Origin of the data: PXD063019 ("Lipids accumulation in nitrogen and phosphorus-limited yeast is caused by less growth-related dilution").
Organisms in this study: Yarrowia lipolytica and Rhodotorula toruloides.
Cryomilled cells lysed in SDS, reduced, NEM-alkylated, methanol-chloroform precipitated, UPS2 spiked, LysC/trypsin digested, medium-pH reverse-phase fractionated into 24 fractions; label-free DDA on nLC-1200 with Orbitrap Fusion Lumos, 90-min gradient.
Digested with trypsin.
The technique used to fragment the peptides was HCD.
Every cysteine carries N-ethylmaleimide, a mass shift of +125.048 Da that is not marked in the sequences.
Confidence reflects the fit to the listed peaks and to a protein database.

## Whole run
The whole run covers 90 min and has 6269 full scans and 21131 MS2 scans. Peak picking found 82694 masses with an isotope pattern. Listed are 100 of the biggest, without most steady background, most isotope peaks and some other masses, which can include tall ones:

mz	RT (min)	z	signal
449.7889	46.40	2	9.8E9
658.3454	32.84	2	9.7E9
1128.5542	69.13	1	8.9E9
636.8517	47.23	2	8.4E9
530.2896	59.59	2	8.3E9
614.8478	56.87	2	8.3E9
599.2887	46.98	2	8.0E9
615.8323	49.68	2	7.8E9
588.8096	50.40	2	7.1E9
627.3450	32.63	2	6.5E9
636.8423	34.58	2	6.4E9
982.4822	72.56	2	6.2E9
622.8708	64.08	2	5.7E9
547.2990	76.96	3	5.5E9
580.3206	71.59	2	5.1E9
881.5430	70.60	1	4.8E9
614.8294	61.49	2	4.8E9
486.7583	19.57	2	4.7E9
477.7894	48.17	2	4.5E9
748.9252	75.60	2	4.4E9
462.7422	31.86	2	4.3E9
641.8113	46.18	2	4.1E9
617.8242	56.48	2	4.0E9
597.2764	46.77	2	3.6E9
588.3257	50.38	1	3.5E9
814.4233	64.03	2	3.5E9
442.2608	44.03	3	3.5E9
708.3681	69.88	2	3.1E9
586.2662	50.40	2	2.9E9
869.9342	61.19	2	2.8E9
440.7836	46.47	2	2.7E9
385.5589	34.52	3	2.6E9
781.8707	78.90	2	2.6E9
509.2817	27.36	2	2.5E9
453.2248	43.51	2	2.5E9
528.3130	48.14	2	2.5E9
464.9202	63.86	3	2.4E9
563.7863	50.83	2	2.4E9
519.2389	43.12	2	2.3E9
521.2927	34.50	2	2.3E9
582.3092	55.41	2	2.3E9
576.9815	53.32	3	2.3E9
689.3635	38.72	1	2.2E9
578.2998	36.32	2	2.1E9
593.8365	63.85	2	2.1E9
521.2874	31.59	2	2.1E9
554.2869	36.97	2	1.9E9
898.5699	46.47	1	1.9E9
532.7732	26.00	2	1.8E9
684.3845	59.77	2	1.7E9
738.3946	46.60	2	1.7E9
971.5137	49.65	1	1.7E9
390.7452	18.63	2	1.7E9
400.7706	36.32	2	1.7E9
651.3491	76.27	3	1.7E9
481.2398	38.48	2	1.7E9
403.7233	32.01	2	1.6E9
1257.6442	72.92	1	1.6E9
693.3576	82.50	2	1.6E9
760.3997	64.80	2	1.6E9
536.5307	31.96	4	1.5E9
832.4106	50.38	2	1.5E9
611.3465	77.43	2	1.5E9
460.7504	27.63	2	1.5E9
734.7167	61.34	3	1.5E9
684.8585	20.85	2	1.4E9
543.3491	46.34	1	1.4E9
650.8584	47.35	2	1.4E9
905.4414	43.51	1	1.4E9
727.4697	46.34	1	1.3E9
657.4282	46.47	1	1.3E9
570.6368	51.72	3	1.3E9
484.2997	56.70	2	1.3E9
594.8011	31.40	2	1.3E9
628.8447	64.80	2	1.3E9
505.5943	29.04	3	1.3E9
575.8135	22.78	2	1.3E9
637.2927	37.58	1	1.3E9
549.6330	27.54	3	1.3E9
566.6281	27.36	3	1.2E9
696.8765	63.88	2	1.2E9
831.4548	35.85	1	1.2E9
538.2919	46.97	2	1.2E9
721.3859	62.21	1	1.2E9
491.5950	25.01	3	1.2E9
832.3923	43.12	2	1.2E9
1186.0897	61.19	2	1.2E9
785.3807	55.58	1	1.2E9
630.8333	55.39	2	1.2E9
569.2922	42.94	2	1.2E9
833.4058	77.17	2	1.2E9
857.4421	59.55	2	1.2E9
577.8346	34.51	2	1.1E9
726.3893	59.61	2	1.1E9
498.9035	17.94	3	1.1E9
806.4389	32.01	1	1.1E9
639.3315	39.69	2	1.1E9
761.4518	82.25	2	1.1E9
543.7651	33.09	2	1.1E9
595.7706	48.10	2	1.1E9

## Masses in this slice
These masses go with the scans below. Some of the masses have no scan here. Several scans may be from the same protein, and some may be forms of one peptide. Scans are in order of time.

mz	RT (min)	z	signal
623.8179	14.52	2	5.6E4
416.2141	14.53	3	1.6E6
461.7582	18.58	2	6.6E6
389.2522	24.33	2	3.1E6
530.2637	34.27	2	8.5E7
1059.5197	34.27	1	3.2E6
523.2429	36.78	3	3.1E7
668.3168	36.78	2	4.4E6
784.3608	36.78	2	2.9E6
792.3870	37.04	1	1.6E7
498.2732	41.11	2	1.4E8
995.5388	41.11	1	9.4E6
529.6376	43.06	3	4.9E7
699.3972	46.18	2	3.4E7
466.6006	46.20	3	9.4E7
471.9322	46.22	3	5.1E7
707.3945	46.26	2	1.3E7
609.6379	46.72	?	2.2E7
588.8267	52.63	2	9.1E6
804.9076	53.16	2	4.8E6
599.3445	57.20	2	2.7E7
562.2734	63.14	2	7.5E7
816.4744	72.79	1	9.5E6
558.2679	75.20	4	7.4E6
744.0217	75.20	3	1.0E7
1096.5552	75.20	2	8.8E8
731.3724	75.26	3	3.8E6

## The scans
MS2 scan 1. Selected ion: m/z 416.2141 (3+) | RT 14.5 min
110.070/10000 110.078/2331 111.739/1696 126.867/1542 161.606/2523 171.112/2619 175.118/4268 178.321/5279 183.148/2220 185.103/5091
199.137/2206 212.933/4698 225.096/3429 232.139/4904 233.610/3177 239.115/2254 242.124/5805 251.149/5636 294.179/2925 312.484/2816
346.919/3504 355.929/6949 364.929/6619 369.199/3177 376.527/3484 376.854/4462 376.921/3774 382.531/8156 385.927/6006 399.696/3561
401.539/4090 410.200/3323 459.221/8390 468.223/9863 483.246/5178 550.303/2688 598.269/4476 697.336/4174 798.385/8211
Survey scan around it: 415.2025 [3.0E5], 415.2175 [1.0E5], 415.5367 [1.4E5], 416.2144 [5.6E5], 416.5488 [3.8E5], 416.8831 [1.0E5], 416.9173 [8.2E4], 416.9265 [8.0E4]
Ranked matches:
- TPLHTVDNHGR [99%]
Protein: Glutamate-rich WD repeat-containing protein 1 (FGENESH: predicted gene_5.349, A0A0K3CDG0)
Interpreted peaks: H immonium = 110.070 | a2 = 171.112 | y1 = 175.118 | y3++ = 185.103 | y2 = 232.139 | y4-NH3++ = 233.610 | internal-HT = 239.115 | y4++ = 242.124 | internal-LH = 251.149 | b3-H2O = 294.179 | y8+++ = 312.484 | y3 = 369.199 | y10+++ = 382.531 | y7++ = 399.696 | y8-H2O++ = 459.221 | y8++ = 468.223 | y4 = 483.246 | b5 = 550.303 | y5 = 598.269 | y6 = 697.336 | y7 = 798.385

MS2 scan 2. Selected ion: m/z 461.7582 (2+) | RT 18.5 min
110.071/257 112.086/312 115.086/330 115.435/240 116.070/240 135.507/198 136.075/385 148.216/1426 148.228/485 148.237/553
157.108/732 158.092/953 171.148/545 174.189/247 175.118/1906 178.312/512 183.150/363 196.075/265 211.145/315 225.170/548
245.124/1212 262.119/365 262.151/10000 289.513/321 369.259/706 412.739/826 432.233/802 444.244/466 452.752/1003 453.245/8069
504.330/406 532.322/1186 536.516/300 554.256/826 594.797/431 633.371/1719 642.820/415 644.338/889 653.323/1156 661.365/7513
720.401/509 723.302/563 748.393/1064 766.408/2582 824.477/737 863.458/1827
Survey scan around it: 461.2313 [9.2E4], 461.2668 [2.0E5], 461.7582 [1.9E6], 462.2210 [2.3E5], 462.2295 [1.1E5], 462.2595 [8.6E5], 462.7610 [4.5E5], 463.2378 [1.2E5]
Ranked matches:
- RLVYESR [99%]
Protein: Succinate dehydrogenase assembly factor 2, mitochondrial (FGENESH: predicted gene_2.167, A0A0K3C913)
Interpreted peaks: R-NH3 immonium = 112.086 | Y immonium = 136.075 | y1-H2O = 157.108 | y1-NH3 = 158.092 | y1 = 175.118 | y2-NH3 = 245.124 | y2 = 262.151 | b3 = 369.259 | p-H2O++ = 452.752 | p-NH3++ = 453.245 | a4 = 504.330 | b4 = 532.322 | y4 = 554.256 | a5 = 633.371 | b5-NH3 = 644.338 | y5 = 653.323 | b5 = 661.365 | a6 = 720.401 | b6 = 748.393 | y6 = 766.408

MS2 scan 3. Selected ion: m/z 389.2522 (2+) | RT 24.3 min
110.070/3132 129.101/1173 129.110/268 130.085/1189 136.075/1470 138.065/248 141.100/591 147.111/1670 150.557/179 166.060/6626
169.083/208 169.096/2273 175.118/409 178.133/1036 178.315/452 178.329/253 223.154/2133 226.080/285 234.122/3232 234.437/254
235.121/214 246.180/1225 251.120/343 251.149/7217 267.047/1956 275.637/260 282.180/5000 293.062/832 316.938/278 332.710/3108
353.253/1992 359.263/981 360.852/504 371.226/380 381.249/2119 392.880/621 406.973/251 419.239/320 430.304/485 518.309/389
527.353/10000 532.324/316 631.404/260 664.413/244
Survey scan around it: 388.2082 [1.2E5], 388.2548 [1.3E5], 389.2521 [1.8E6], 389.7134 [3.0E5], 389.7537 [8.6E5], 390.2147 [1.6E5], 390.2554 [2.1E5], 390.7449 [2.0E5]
Ranked matches:
- IHPALVK [99%]
Protein: Succinate dehydrogenase assembly factor 2, mitochondrial (FGENESH: predicted gene_2.167, A0A0K3C913)
Interpreted peaks: H immonium = 110.070 | y1-H2O = 129.101 | y1-NH3 = 130.085 | internal-PA-CO = 141.100 | y1 = 147.111 | internal-PA = 169.096 | a2 = 223.154 | internal-HP = 235.121 | y2 = 246.180 | b2 = 251.149 | internal-PAL = 282.180 | y6++ = 332.710 | y3 = 359.263 | internal-PALV = 381.249 | b4 = 419.239 | y4 = 430.304 | y5 = 527.353 | b5 = 532.324 | y6 = 664.413

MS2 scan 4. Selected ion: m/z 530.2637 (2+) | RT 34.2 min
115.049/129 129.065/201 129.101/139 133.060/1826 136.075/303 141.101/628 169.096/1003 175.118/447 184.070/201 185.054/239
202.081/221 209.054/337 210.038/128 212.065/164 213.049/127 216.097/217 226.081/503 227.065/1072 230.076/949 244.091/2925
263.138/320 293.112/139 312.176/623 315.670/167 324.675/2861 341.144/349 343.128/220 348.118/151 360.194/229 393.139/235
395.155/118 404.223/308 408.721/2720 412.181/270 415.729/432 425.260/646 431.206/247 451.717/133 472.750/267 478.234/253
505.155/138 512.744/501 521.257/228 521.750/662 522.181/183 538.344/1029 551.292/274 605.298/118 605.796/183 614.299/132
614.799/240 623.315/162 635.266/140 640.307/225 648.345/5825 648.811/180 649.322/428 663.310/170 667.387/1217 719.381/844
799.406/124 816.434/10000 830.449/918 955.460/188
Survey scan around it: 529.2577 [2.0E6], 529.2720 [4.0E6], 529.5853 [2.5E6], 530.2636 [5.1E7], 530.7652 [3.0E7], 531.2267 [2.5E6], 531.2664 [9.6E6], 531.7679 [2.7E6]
Ranked matches:
- DQPAPFTAGR [95%]
Protein: BY PROTMAP: gi|472582241|gb|EMS19937.1| RanBP1 domain containing protein [Rhodosporidium toruloides NP11] gi|647399656|emb|CDR44554.1| RHTO0S09e06150g1_1 [Rhodosporidium toruloides] (FGENESH: predicted gene_11.90, A0A0K3CLA5)
Interpreted peaks: internal-AG = 129.065 | internal-PA-CO = 141.101 | internal-PA = 169.096 | y1 = 175.118 | a2 = 216.097 | b2-H2O = 226.081 | b2-NH3 = 227.065 | b2 = 244.091 | y6-H2O++ = 315.670 | y6++ = 324.675 | b3 = 341.144 | y7++ = 360.194 | b4-NH3 = 395.155 | y4 = 404.223 | y8++ = 408.721 | b4 = 412.181 | y9++ = 472.750 | p-H2O++ = 521.257 | p-NH3++ = 521.750 | y5 = 551.292 | y6 = 648.345 | y7 = 719.381 | y8-NH3 = 799.406 | y8 = 816.434

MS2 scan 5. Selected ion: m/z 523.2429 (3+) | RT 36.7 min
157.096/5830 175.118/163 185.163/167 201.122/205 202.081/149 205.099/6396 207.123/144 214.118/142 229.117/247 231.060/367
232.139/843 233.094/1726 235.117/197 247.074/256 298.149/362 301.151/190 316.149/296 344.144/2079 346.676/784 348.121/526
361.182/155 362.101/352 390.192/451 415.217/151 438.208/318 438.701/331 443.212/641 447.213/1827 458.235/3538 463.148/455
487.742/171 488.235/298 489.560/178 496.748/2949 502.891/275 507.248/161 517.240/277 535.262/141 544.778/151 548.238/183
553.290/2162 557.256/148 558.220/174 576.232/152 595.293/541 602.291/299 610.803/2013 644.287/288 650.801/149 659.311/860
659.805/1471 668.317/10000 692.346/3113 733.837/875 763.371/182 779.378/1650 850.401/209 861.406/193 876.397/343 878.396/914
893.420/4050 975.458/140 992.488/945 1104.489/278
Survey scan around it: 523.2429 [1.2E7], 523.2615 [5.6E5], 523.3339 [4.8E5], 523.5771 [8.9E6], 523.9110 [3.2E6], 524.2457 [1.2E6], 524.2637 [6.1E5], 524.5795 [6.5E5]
Ranked matches:
- TMDDLVNSPHPEGR [99%]
Protein: Succinate dehydrogenase assembly factor 2, mitochondrial (FGENESH: predicted gene_2.167, A0A0K3C913)
Interpreted peaks: y1 = 175.118 | internal-DL-CO = 201.122 | internal-NS = 202.081 | a2 = 205.099 | internal-PH-CO = 207.123 | internal-VN = 214.118 | internal-DL = 229.117 | internal-DD = 231.060 | y2 = 232.139 | b2 = 233.094 | internal-PH = 235.117 | internal-MD = 247.074 | y5++ = 298.149 | internal-VNS = 301.151 | internal-DDL = 344.144 | y6++ = 346.676 | b3 = 348.121 | y3 = 361.182 | internal-MDD = 362.101 | y7++ = 390.192 | y8-H2O++ = 438.208 | y8-NH3++ = 438.701 | internal-DDLV = 443.212 | y8++ = 447.213 | y4 = 458.235 | b4 = 463.148 | y9-H2O++ = 487.742 | y9-NH3++ = 488.235 | y13+++ = 489.560 | y9++ = 496.748 | p-H2O+++ = 517.240 | y10-NH3++ = 544.778 | a5 = 548.238 | y10++ = 553.290 | b5-H2O = 558.220 | b5 = 576.232 | y5 = 595.293 | y11-NH3++ = 602.291 | y11++ = 610.803 | y12-H2O++ = 659.311 | y12-NH3++ = 659.805 | y12++ = 668.317 | y6 = 692.346 | y13++ = 733.837 | y7 = 779.378 | y8-NH3 = 876.397 | y8 = 893.420 | y9-NH3 = 975.458 | y9 = 992.488

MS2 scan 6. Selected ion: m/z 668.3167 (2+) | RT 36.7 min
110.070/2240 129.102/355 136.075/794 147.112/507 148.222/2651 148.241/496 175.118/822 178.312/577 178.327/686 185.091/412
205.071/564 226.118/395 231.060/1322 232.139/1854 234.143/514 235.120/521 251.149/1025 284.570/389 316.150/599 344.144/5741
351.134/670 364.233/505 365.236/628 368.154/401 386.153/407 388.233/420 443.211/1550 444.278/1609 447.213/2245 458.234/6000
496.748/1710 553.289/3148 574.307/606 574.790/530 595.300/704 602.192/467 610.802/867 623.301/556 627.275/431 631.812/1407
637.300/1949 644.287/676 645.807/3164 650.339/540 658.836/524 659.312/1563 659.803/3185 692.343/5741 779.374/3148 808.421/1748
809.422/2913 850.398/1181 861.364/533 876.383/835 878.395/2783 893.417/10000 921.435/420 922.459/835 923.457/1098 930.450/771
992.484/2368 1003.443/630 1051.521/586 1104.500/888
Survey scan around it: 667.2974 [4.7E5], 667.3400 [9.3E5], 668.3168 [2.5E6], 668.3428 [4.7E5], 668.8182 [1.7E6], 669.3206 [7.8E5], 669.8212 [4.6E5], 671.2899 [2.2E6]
Compared with scan 5, this peptide measures about 232.09 Da lighter. The two peak together, so the shorter may have broken off the longer in the ion source. Shared peaks include scan 5's y6, y7, y8, y8++, y9, y9++, y10++ and y11++. Moved by the same mass: that scan's b4 to 231.060 (b2 here), b5 to 344.144 (b3 here).
Ranked matches:
- DDLVNSPHPEGR [99%]
Protein: Succinate dehydrogenase assembly factor 2, mitochondrial (FGENESH: predicted gene_2.167, A0A0K3C913)
Interpreted peaks: H immonium = 110.070 | y1 = 175.118 | internal-SP = 185.091 | b2 = 231.060 | y2 = 232.139 | internal-PH = 235.120 | a3 = 316.150 | b3 = 344.144 | b4 = 443.211 | y8++ = 447.213 | y4 = 458.234 | y9++ = 496.748 | y10++ = 553.289 | y11++ = 610.802 | b6 = 644.287 | p-H2O++ = 659.312 | p-NH3++ = 659.803 | y6 = 692.343 | y7 = 779.374 | a8 = 850.398 | b8-NH3 = 861.364 | b8 = 878.395 | y8 = 893.417 | y9 = 992.484 | b10 = 1104.500

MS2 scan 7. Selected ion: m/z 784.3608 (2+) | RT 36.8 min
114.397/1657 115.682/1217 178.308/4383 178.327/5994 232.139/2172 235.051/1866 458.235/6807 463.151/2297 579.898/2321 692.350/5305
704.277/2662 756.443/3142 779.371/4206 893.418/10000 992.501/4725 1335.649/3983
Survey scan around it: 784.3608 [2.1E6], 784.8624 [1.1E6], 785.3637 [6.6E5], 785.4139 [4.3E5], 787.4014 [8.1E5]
Same neutral mass as scan 5, at another charge and at about the same time. The peaks in common include that scan's b4, y2, y4, y6, y7, y8 and y9.
Ranked matches:
- TMDDLVNSPHPEGR [99%]
Protein: Succinate dehydrogenase assembly factor 2, mitochondrial (FGENESH: predicted gene_2.167, A0A0K3C913)
Interpreted peaks: y2 = 232.139 | y4 = 458.235 | b4 = 463.151 | y6 = 692.350 | y7 = 779.371 | y8 = 893.418 | y9 = 992.501 | y12 = 1335.649

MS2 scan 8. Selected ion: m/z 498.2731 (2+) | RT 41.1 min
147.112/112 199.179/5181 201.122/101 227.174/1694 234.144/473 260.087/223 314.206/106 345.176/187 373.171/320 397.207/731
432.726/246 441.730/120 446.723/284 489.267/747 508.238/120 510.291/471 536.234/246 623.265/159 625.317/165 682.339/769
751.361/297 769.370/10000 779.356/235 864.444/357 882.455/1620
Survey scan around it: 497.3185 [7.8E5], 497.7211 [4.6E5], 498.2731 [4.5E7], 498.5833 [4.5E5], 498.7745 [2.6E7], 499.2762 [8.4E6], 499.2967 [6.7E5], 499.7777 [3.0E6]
Ranked matches:
- LLSGDIYSK [99%]
Protein: Glutamate-rich WD repeat-containing protein 1 (FGENESH: predicted gene_5.349, A0A0K3CDG0)
Interpreted peaks: y1 = 147.112 | a2 = 199.179 | internal-LS = 201.122 | b2 = 227.174 | y2 = 234.144 | internal-SGD = 260.087 | b3 = 314.206 | internal-LSGD = 373.171 | y3 = 397.207 | y8-H2O++ = 432.726 | y8++ = 441.730 | p-H2O++ = 489.267 | y4 = 510.291 | y5 = 625.317 | y6 = 682.339 | y7-H2O = 751.361 | y7 = 769.370 | y8-H2O = 864.444 | y8 = 882.455

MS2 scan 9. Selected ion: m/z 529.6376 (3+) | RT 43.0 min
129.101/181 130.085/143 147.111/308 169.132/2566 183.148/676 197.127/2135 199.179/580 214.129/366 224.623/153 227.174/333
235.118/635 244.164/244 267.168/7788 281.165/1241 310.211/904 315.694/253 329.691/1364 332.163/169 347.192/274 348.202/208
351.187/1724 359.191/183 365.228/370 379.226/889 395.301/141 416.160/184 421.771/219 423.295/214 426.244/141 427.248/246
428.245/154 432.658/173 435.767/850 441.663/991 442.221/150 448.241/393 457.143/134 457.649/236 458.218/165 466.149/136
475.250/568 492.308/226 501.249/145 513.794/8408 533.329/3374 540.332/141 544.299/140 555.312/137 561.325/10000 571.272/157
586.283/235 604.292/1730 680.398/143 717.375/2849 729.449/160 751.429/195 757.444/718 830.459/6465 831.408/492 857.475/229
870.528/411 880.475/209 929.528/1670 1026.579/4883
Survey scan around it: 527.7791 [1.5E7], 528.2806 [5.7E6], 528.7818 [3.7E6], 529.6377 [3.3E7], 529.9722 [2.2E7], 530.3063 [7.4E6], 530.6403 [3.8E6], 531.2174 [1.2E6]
Ranked matches:
- GRHPIPVLIEQAEK [99%]
Protein: Glycosyltransferase family 90 protein (AAT19DRAFT_10214, A0A2T0A023)
Interpreted peaks: y1-H2O = 129.101 | y1-NH3 = 130.085 | y1 = 147.111 | internal-PV-CO = 169.132 | internal-PV = 197.127 | internal-LI-CO = 199.179 | b2 = 214.129 | b4++ = 224.623 | internal-LI = 227.174 | internal-HP = 235.118 | b5++ = 281.165 | internal-IPV = 310.211 | b6++ = 329.691 | y3 = 347.192 | internal-HPI = 348.202 | b3 = 351.187 | y6++ = 359.191 | b7++ = 379.226 | internal-IPVL = 423.295 | b8++ = 435.767 | b4 = 448.241 | y4-NH3 = 458.218 | y4 = 475.250 | b9++ = 492.308 | y9++ = 513.794 | a5 = 533.329 | b5-NH3 = 544.299 | b5 = 561.325 | y5-H2O = 586.283 | y5 = 604.292 | internal-PVLIEQ = 680.398 | y6 = 717.375 | a7 = 729.449 | b7 = 757.444 | y7 = 830.459 | b8 = 870.528 | y8 = 929.528 | y9 = 1026.579

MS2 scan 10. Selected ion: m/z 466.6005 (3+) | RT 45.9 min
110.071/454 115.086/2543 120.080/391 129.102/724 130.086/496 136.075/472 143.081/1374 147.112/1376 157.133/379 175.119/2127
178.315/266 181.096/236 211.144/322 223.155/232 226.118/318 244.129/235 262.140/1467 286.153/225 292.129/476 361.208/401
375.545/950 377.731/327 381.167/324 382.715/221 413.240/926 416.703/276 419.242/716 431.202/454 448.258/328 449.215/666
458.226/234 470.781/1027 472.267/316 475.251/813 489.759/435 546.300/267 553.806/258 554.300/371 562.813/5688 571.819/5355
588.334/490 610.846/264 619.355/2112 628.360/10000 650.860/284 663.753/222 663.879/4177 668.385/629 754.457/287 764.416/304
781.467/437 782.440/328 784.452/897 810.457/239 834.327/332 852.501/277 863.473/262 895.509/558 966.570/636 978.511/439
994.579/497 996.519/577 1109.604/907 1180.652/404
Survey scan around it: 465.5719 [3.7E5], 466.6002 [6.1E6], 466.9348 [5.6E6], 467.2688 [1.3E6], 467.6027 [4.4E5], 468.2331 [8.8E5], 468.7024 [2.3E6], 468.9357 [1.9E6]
Ranked matches:
- AALW[+15.9949]RPVINVDK [90%]
Protein: Large subunit ribosomal protein L27Ae (Rt10032_c03g1240, A0A511KA12)
Interpreted peaks: a2 = 115.086 | y1-H2O = 129.102 | y1-NH3 = 130.086 | b2 = 143.081 | y1 = 147.112 | y2-H2O = 244.129 | y2 = 262.140 | y3 = 361.208 | y10+++ = 419.242 | y4-NH3 = 458.226 | y8++ = 470.781 | internal-LW[+15.9949]R = 472.267 | y4 = 475.251 | y9-H2O++ = 562.813 | y9++ = 571.819 | y5 = 588.334 | y10-H2O++ = 619.355 | y10++ = 628.360 | y11++ = 663.879 | y7 = 784.452 | b7 = 810.457

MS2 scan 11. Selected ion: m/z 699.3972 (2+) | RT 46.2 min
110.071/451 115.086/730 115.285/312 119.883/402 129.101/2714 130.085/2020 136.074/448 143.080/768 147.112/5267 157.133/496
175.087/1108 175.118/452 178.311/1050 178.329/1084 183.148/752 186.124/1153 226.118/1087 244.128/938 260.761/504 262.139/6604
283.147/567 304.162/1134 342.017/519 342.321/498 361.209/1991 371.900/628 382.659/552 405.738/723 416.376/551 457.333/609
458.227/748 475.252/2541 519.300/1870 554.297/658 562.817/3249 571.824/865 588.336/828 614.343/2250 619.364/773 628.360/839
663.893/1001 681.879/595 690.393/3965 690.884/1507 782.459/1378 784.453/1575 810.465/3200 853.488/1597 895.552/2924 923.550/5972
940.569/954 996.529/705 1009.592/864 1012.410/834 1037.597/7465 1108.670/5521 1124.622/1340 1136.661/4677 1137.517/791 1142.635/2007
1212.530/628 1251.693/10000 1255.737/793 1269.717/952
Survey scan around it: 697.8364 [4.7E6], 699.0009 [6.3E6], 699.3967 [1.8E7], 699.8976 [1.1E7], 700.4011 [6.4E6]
Same neutral mass as scan 10, at another charge and at about the same time. Recurring here: that scan's y2, y3, y4, y5, y7, y9++, y10++ and y11++.
Ranked matches:
- AALW[+15.9949]RPVINVDK [90%]
Protein: Large subunit ribosomal protein L27Ae (Rt10032_c03g1240, A0A511KA12)
Interpreted peaks: a2 = 115.086 | y1-H2O = 129.101 | y1-NH3 = 130.085 | b2 = 143.080 | y1 = 147.112 | y2-H2O = 244.128 | y2 = 262.139 | y3 = 361.209 | b7++ = 405.738 | y4-NH3 = 458.227 | y4 = 475.252 | b9++ = 519.300 | y9-H2O++ = 562.817 | y9++ = 571.824 | y5 = 588.336 | b5 = 614.343 | y10-H2O++ = 619.364 | y10++ = 628.360 | y11++ = 663.893 | p-H2O++ = 690.393 | p-NH3++ = 690.884 | y7 = 784.453 | b7 = 810.465 | a8 = 895.552 | b8 = 923.550 | y8 = 940.569 | a9 = 1009.592 | b9 = 1037.597 | a10 = 1108.670 | y9-H2O = 1124.622 | b10 = 1136.661 | y9 = 1142.635 | b11 = 1251.693 | y10 = 1255.737

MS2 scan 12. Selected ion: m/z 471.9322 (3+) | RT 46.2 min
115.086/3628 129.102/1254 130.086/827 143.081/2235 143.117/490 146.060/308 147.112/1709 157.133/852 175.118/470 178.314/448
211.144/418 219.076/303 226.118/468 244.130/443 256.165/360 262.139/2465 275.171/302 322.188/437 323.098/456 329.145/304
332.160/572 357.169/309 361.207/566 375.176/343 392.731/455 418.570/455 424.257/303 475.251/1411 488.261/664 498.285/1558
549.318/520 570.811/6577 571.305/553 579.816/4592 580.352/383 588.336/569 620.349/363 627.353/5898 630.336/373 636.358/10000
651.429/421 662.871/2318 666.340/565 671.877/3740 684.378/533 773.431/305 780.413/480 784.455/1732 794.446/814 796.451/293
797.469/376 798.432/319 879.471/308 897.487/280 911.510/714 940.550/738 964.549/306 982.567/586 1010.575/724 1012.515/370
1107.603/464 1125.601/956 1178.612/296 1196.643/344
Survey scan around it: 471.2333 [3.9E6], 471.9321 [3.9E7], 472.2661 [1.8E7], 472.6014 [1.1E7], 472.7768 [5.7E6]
Relative to scan 11, this peptide measures about 15.99 Da heavier. Recurring here: that scan's b2, y1, y2, y3, y4, y5, y7 and y8. Shifted by that mass, divided by the ion's charge: scan 11's b5 to 630.336, y9++ to 579.816, y10++ to 636.358, y11++ to 671.877.
Ranked matches:
- AALW[+31.9898]RPVINVDK [90%]
Protein: Large subunit ribosomal protein L27Ae (Rt10032_c03g1240, A0A511KA12)
Interpreted peaks: a2 = 115.086 | y1-H2O = 129.102 | y1-NH3 = 130.086 | b2 = 143.081 | y1 = 147.112 | y2-H2O = 244.130 | b3 = 256.165 | y2 = 262.139 | internal-NVD = 329.145 | internal-LW[+31.9898] = 332.160 | y3 = 361.207 | internal-W[+31.9898]R = 375.176 | y7++ = 392.731 | internal-PVIN = 424.257 | y4 = 475.251 | internal-LW[+31.9898]R = 488.261 | y9-H2O++ = 570.811 | y5-NH3 = 571.305 | y9++ = 579.816 | y5 = 588.336 | y10-H2O++ = 627.353 | b5 = 630.336 | y10++ = 636.358 | y11-H2O++ = 662.871 | y11++ = 671.877 | y7 = 784.455 | y8 = 940.550

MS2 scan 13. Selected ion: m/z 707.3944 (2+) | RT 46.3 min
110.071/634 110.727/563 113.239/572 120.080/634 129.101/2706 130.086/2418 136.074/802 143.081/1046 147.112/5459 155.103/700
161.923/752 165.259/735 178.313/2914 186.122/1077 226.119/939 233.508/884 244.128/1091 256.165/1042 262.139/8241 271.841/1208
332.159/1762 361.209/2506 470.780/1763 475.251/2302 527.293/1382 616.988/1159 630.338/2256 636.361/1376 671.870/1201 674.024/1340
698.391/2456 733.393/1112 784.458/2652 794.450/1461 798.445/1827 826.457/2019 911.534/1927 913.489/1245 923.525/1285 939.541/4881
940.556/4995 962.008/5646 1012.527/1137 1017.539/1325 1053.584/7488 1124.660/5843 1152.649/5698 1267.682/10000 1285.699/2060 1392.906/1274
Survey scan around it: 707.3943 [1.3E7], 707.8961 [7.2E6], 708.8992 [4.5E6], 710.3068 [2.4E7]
The same neutral mass as scan 12, in a different charge state and at about the same time. Shared peaks include that scan's y1, y2, y3, y4, y7, y8, y10++ and y11++.
Ranked matches:
- AALW[+31.9898]RPVINVDK [90%]
Protein: Large subunit ribosomal protein L27Ae (Rt10032_c03g1240, A0A511KA12)
Interpreted peaks: y1-H2O = 129.101 | y1-NH3 = 130.086 | b2 = 143.081 | y1 = 147.112 | y2-H2O = 244.128 | b3 = 256.165 | y2 = 262.139 | internal-LW[+31.9898] = 332.159 | y3 = 361.209 | y8++ = 470.780 | y4 = 475.251 | b9++ = 527.293 | b5 = 630.338 | y10++ = 636.361 | y11++ = 671.870 | p-H2O++ = 698.391 | y7 = 784.458 | b7 = 826.457 | y8-NH3 = 923.525 | b8 = 939.541 | y8 = 940.556 | b9 = 1053.584 | a10 = 1124.660 | b10 = 1152.649 | b11 = 1267.682

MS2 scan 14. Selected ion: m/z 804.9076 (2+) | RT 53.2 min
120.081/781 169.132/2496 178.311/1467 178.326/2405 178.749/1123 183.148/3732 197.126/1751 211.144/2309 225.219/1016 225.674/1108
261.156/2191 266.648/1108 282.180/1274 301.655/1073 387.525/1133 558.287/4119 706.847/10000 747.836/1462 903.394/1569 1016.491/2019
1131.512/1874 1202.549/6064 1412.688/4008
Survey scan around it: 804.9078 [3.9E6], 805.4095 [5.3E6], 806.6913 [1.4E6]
Ranked matches:
- PVPIADLSEEPAENK [99%]
Protein: BY PROTMAP: gi|472582241|gb|EMS19937.1| RanBP1 domain containing protein [Rhodosporidium toruloides NP11] gi|647399656|emb|CDR44554.1| RHTO0S09e06150g1_1 [Rhodosporidium toruloides] (FGENESH: predicted gene_11.90, A0A0K3CLA5)
Interpreted peaks: a2 = 169.132 | internal-PI-CO = 183.148 | b2 = 197.126 | internal-PI = 211.144 | y2 = 261.156 | internal-PIA = 282.180 | y5 = 558.287 | y13++ = 706.847 | y8 = 903.394 | y9 = 1016.491 | y10 = 1131.512 | y11 = 1202.549 | y13 = 1412.688

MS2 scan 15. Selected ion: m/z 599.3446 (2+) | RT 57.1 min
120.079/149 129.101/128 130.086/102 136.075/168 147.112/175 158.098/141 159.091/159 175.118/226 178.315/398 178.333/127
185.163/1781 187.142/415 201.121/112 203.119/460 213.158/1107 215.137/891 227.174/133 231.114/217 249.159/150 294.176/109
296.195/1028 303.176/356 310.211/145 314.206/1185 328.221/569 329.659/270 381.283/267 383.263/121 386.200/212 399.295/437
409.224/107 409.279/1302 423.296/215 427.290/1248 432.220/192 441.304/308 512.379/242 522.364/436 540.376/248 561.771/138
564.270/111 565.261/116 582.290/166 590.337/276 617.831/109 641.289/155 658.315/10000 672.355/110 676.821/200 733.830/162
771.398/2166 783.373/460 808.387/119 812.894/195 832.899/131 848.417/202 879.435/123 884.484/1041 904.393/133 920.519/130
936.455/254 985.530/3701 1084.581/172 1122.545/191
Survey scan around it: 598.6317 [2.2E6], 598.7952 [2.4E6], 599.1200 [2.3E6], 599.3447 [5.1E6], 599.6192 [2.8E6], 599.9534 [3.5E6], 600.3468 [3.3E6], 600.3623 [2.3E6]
Ranked matches:
- LVTLIPQ[+0.9840]EQR [95%]
Protein: Large subunit ribosomal protein L27Ae (Rt10032_c03g1240, A0A511KA12)
Interpreted peaks: y1 = 175.118 | a2 = 185.163 | internal-TL-CO = 187.142 | internal-VT = 201.121 | b2 = 213.158 | internal-TL = 215.137 | internal-LI = 227.174 | b3-H2O = 296.195 | y2 = 303.176 | internal-TLI-H2O = 310.211 | b3 = 314.206 | internal-TLI = 328.221 | y5++ = 329.659 | y6++ = 386.200 | a4 = 399.295 | b4-H2O = 409.279 | b4 = 427.290 | y3 = 432.220 | a5 = 512.379 | b5-H2O = 522.364 | b5 = 540.376 | p-H2O++ = 590.337 | y5-NH3 = 641.289 | y5 = 658.315 | y6 = 771.398 | y7 = 884.484 | y8 = 985.530 | y9 = 1084.581

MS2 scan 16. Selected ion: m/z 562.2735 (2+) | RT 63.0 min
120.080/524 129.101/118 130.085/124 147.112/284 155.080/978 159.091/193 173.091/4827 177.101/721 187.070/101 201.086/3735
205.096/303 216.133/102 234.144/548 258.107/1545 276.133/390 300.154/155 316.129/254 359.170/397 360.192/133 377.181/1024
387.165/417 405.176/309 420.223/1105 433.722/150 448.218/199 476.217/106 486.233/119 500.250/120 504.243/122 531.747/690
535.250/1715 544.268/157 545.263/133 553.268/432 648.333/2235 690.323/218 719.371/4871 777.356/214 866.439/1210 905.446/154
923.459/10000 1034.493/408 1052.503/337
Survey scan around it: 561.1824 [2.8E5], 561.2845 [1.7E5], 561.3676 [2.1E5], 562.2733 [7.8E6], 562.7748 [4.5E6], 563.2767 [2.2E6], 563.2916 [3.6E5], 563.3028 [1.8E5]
Ranked matches:
- AEGFALDWSK [99%]
Protein: Glutamate-rich WD repeat-containing protein 1 (FGENESH: predicted gene_5.349, A0A0K3CDG0)
Interpreted peaks: F immonium = 120.080 | y1-H2O = 129.101 | y1-NH3 = 130.085 | y1 = 147.112 | W immonium = 159.091 | a2 = 173.091 | internal-GF-CO = 177.101 | internal-EG = 187.070 | b2 = 201.086 | internal-GF = 205.096 | y2-H2O = 216.133 | y2 = 234.144 | b3 = 258.107 | internal-GFA = 276.133 | internal-ALD = 300.154 | y6++ = 360.192 | a4 = 377.181 | b4-H2O = 387.165 | b4 = 405.176 | y3 = 420.223 | y7++ = 433.722 | a5 = 448.218 | b5 = 476.217 | internal-ALDW = 486.233 | y4 = 535.250 | p-H2O++ = 553.268 | y5 = 648.333 | y6 = 719.371 | y7 = 866.439 | y8-H2O = 905.446 | y8 = 923.459 | y9-H2O = 1034.493 | y9 = 1052.503

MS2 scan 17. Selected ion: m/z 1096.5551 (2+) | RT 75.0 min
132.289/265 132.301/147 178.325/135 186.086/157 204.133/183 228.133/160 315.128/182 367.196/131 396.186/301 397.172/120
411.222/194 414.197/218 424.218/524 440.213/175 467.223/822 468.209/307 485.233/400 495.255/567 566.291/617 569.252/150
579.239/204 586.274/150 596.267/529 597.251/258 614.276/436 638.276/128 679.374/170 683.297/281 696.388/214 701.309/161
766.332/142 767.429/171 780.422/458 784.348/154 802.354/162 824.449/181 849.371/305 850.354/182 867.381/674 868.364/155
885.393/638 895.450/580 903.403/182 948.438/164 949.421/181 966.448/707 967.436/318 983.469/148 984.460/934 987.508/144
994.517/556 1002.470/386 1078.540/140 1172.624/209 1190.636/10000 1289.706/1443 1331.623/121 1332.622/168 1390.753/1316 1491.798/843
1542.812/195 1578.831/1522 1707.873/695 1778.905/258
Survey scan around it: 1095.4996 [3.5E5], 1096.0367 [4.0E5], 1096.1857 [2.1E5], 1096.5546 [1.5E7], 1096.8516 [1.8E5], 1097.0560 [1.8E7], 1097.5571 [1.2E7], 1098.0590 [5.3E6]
Ranked matches:
- EGLNAESTTVPVVDTLAAGYGK [99%]
Protein: Large subunit ribosomal protein L27Ae (Rt10032_c03g1240, A0A511KA12)
Interpreted peaks: internal-NA = 186.086 | y2 = 204.133 | internal-LN = 228.133 | internal-NAE = 315.128 | y3 = 367.196 | b4-H2O = 396.186 | b4-NH3 = 397.172 | internal-PVVD = 411.222 | b4 = 414.197 | y4 = 424.218 | b5-H2O = 467.223 | b5-NH3 = 468.209 | b5 = 485.233 | y5 = 495.255 | y6 = 566.291 | b6-H2O = 596.267 | b6-NH3 = 597.251 | b6 = 614.276 | y7 = 679.374 | b7-H2O = 683.297 | b7 = 701.309 | y8 = 780.422 | b8-H2O = 784.348 | b8 = 802.354 | b9-H2O = 885.393 | y9 = 895.450 | b9 = 903.403 | b10-H2O = 984.460 | y10 = 994.517 | b10 = 1002.470 | y12-H2O = 1172.624 | y12 = 1190.636 | y13 = 1289.706 | y14 = 1390.753 | y15 = 1491.798 | y16 = 1578.831 | y17 = 1707.873 | y18 = 1778.905

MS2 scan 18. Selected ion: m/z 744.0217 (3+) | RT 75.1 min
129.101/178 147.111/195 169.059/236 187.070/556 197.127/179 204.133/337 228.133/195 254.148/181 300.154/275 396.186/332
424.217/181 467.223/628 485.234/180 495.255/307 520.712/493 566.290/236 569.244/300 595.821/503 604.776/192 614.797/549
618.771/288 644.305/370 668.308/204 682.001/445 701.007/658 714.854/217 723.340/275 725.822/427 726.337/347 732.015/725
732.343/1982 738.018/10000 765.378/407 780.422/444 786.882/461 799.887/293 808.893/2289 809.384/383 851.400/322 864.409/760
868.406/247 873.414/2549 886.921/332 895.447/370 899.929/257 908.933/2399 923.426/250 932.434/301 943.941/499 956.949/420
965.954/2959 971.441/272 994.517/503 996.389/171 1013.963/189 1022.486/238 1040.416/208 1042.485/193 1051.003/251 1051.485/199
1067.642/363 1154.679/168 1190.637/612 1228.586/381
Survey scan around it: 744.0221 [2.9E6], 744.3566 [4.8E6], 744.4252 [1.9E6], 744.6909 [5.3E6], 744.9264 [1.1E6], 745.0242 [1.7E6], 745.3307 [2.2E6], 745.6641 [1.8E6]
Ranked matches: unidentified

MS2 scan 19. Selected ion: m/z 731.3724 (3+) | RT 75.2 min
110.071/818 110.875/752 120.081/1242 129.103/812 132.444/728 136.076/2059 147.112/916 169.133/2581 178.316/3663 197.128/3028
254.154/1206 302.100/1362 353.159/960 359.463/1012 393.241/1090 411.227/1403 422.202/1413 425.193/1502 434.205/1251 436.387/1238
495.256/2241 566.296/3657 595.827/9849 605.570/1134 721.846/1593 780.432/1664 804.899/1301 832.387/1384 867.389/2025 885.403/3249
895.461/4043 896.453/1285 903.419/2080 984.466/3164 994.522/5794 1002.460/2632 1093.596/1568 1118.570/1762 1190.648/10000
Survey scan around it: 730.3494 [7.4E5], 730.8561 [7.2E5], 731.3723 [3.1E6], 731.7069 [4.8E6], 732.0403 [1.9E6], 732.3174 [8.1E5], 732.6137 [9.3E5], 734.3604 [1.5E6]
Same neutral mass as scan 17, in a different charge state and at about the same time. Recurring here: that scan's b9, b10, y5, y6, y8, y9, y10 and y12.
Ranked matches:
- EGLNAESTTVPVVDTLAAGYGK [90%]
Protein: Large subunit ribosomal protein L27Ae (Rt10032_c03g1240, A0A511KA12)
Interpreted peaks: y1-H2O = 129.103 | Y immonium = 136.076 | y1 = 147.112 | internal-VP-CO = 169.133 | internal-VP = 197.128 | internal-PVVD = 411.227 | y5 = 495.256 | y6 = 566.296 | y12++ = 595.827 | y8 = 780.432 | b9-H2O = 885.403 | y9 = 895.461 | b9 = 903.419 | b10-H2O = 984.466 | y10 = 994.522 | b10 = 1002.460 | y11 = 1093.596 | y12 = 1190.648

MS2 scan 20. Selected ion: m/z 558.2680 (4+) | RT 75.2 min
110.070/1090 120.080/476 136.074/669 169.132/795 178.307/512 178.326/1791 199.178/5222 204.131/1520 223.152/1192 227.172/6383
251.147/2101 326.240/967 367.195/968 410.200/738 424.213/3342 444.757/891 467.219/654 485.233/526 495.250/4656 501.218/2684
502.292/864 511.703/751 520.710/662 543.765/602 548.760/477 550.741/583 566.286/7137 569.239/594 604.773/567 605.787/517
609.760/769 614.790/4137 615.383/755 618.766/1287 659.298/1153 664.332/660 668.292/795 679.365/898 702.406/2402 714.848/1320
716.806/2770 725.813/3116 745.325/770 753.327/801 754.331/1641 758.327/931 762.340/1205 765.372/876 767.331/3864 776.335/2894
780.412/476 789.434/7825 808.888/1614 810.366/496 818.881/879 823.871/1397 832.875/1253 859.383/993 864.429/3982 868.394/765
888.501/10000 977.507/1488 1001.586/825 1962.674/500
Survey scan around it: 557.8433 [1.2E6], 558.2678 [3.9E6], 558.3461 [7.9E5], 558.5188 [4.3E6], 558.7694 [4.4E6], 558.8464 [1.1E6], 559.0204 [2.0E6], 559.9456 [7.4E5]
Compared with scan 17, this peptide measures about 37.95 Da heavier. Recurring here: scan 17's b5, y2, y3, y4, y5, y6, y7 and y8.
Ranked matches:
- EGLNAESTTVPVVDTLAAGYGK and a calcium ion in place of two protons (+37.947 Da), position not fixed by the fragments [90%]
Protein: Large subunit ribosomal protein L27Ae (Rt10032_c03g1240, A0A511KA12)
Interpreted peaks: Y immonium = 136.074 | y2 = 204.131 | y3 = 367.195 | y4 = 424.213 | b5-H2O = 467.219 | b5 = 485.233 | y5 = 495.250 | y6 = 566.286 | y12-H2O++ = 605.787 | y12++ = 614.790 | y13++ = 664.332 | y7 = 679.365 | y14++ = 714.848 | y15++ = 765.372 | y8 = 780.412 | y16++ = 808.888

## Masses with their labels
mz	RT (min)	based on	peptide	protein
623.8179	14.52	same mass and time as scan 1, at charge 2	TPLHTVDNHGR	Glutamate-rich WD repeat-containing protein 1 (A0A0K3CDG0)
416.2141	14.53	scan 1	TPLHTVDNHGR	Glutamate-rich WD repeat-containing protein 1 (A0A0K3CDG0)
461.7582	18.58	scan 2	RLVYESR	Succinate dehydrogenase assembly factor 2, mitochondrial (A0A0K3C913)
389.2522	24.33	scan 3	IHPALVK	Succinate dehydrogenase assembly factor 2, mitochondrial (A0A0K3C913)
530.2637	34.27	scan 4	DQPAPFTAGR	BY PROTMAP: gi|472582241|gb|EMS19937.1| RanBP1 domain containing protein [Rhodosporidium toruloides NP11] gi|647399656|emb|CDR44554.1| RHTO0S09e06150g1_1 [Rhodosporidium toruloides] (A0A0K3CLA5)
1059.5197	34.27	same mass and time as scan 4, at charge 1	DQPAPFTAGR	BY PROTMAP: gi|472582241|gb|EMS19937.1| RanBP1 domain containing protein [Rhodosporidium toruloides NP11] gi|647399656|emb|CDR44554.1| RHTO0S09e06150g1_1 [Rhodosporidium toruloides] (A0A0K3CLA5)
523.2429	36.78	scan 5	TMDDLVNSPHPEGR	Succinate dehydrogenase assembly factor 2, mitochondrial (A0A0K3C913)
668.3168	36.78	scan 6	DDLVNSPHPEGR	Succinate dehydrogenase assembly factor 2, mitochondrial (A0A0K3C913)
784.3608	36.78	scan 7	TMDDLVNSPHPEGR	Succinate dehydrogenase assembly factor 2, mitochondrial (A0A0K3C913)
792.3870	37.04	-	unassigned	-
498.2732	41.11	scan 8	LLSGDIYSK	Glutamate-rich WD repeat-containing protein 1 (A0A0K3CDG0)
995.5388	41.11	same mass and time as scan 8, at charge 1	LLSGDIYSK	Glutamate-rich WD repeat-containing protein 1 (A0A0K3CDG0)
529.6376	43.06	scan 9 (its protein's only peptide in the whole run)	GRHPIPVLIEQAEK	Glycosyltransferase family 90 protein (A0A2T0A023) (rests on one peptide)
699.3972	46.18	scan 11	AALW[+15.9949]RPVINVDK	Large subunit ribosomal protein L27Ae (A0A511KA12)
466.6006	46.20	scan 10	AALW[+15.9949]RPVINVDK	Large subunit ribosomal protein L27Ae (A0A511KA12)
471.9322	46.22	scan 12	AALW[+31.9898]RPVINVDK	Large subunit ribosomal protein L27Ae (A0A511KA12)
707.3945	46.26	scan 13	AALW[+31.9898]RPVINVDK	Large subunit ribosomal protein L27Ae (A0A511KA12)
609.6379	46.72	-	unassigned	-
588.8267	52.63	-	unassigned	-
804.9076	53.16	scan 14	PVPIADLSEEPAENK	BY PROTMAP: gi|472582241|gb|EMS19937.1| RanBP1 domain containing protein [Rhodosporidium toruloides NP11] gi|647399656|emb|CDR44554.1| RHTO0S09e06150g1_1 [Rhodosporidium toruloides] (A0A0K3CLA5)
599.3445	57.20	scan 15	LVTLIPQ[+0.9840]EQR	Large subunit ribosomal protein L27Ae (A0A511KA12)
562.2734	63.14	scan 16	AEGFALDWSK	Glutamate-rich WD repeat-containing protein 1 (A0A0K3CDG0)
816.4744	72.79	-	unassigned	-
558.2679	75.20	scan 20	EGLNAESTTVPVVDTLAAGYGK with a calcium ion in place of two protons (+37.947 Da) (unlocalised)	Large subunit ribosomal protein L27Ae (A0A511KA12)
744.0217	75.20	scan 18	unassigned	-
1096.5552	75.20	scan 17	EGLNAESTTVPVVDTLAAGYGK	Large subunit ribosomal protein L27Ae (A0A511KA12)
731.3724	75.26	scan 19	EGLNAESTTVPVVDTLAAGYGK	Large subunit ribosomal protein L27Ae (A0A511KA12)

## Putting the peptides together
- Scans 1, 8 and 16: 3 peptides of Glutamate-rich WD repeat-containing protein 1 (FGENESH: predicted gene_5.349, A0A0K3CDG0). These scans cover residues 255-275 and 285-293 of its 508 residues.
- Scans 2, 3, 5, 6 and 7: 4 peptides of Succinate dehydrogenase assembly factor 2, mitochondrial (FGENESH: predicted gene_2.167, A0A0K3C913). These scans cover residues 43-49, 82-95 and 106-112 of its 245 residues.
- Scans 4 and 14: 2 peptides of BY PROTMAP: gi|472582241|gb|EMS19937.1| RanBP1 domain containing protein [Rhodosporidium toruloides NP11] gi|647399656|emb|CDR44554.1| RHTO0S09e06150g1_1 [Rhodosporidium toruloides] (FGENESH: predicted gene_11.90, A0A0K3CLA5). These scans cover residues 301-315 and 588-597 of its 825 residues.
- Scans 10, 11, 12, 13, 15, 17, 19 and 20: 3 peptides of Large subunit ribosomal protein L27Ae (Rt10032_c03g1240, A0A511KA12). These scans cover residues 160-203 of its 241 residues.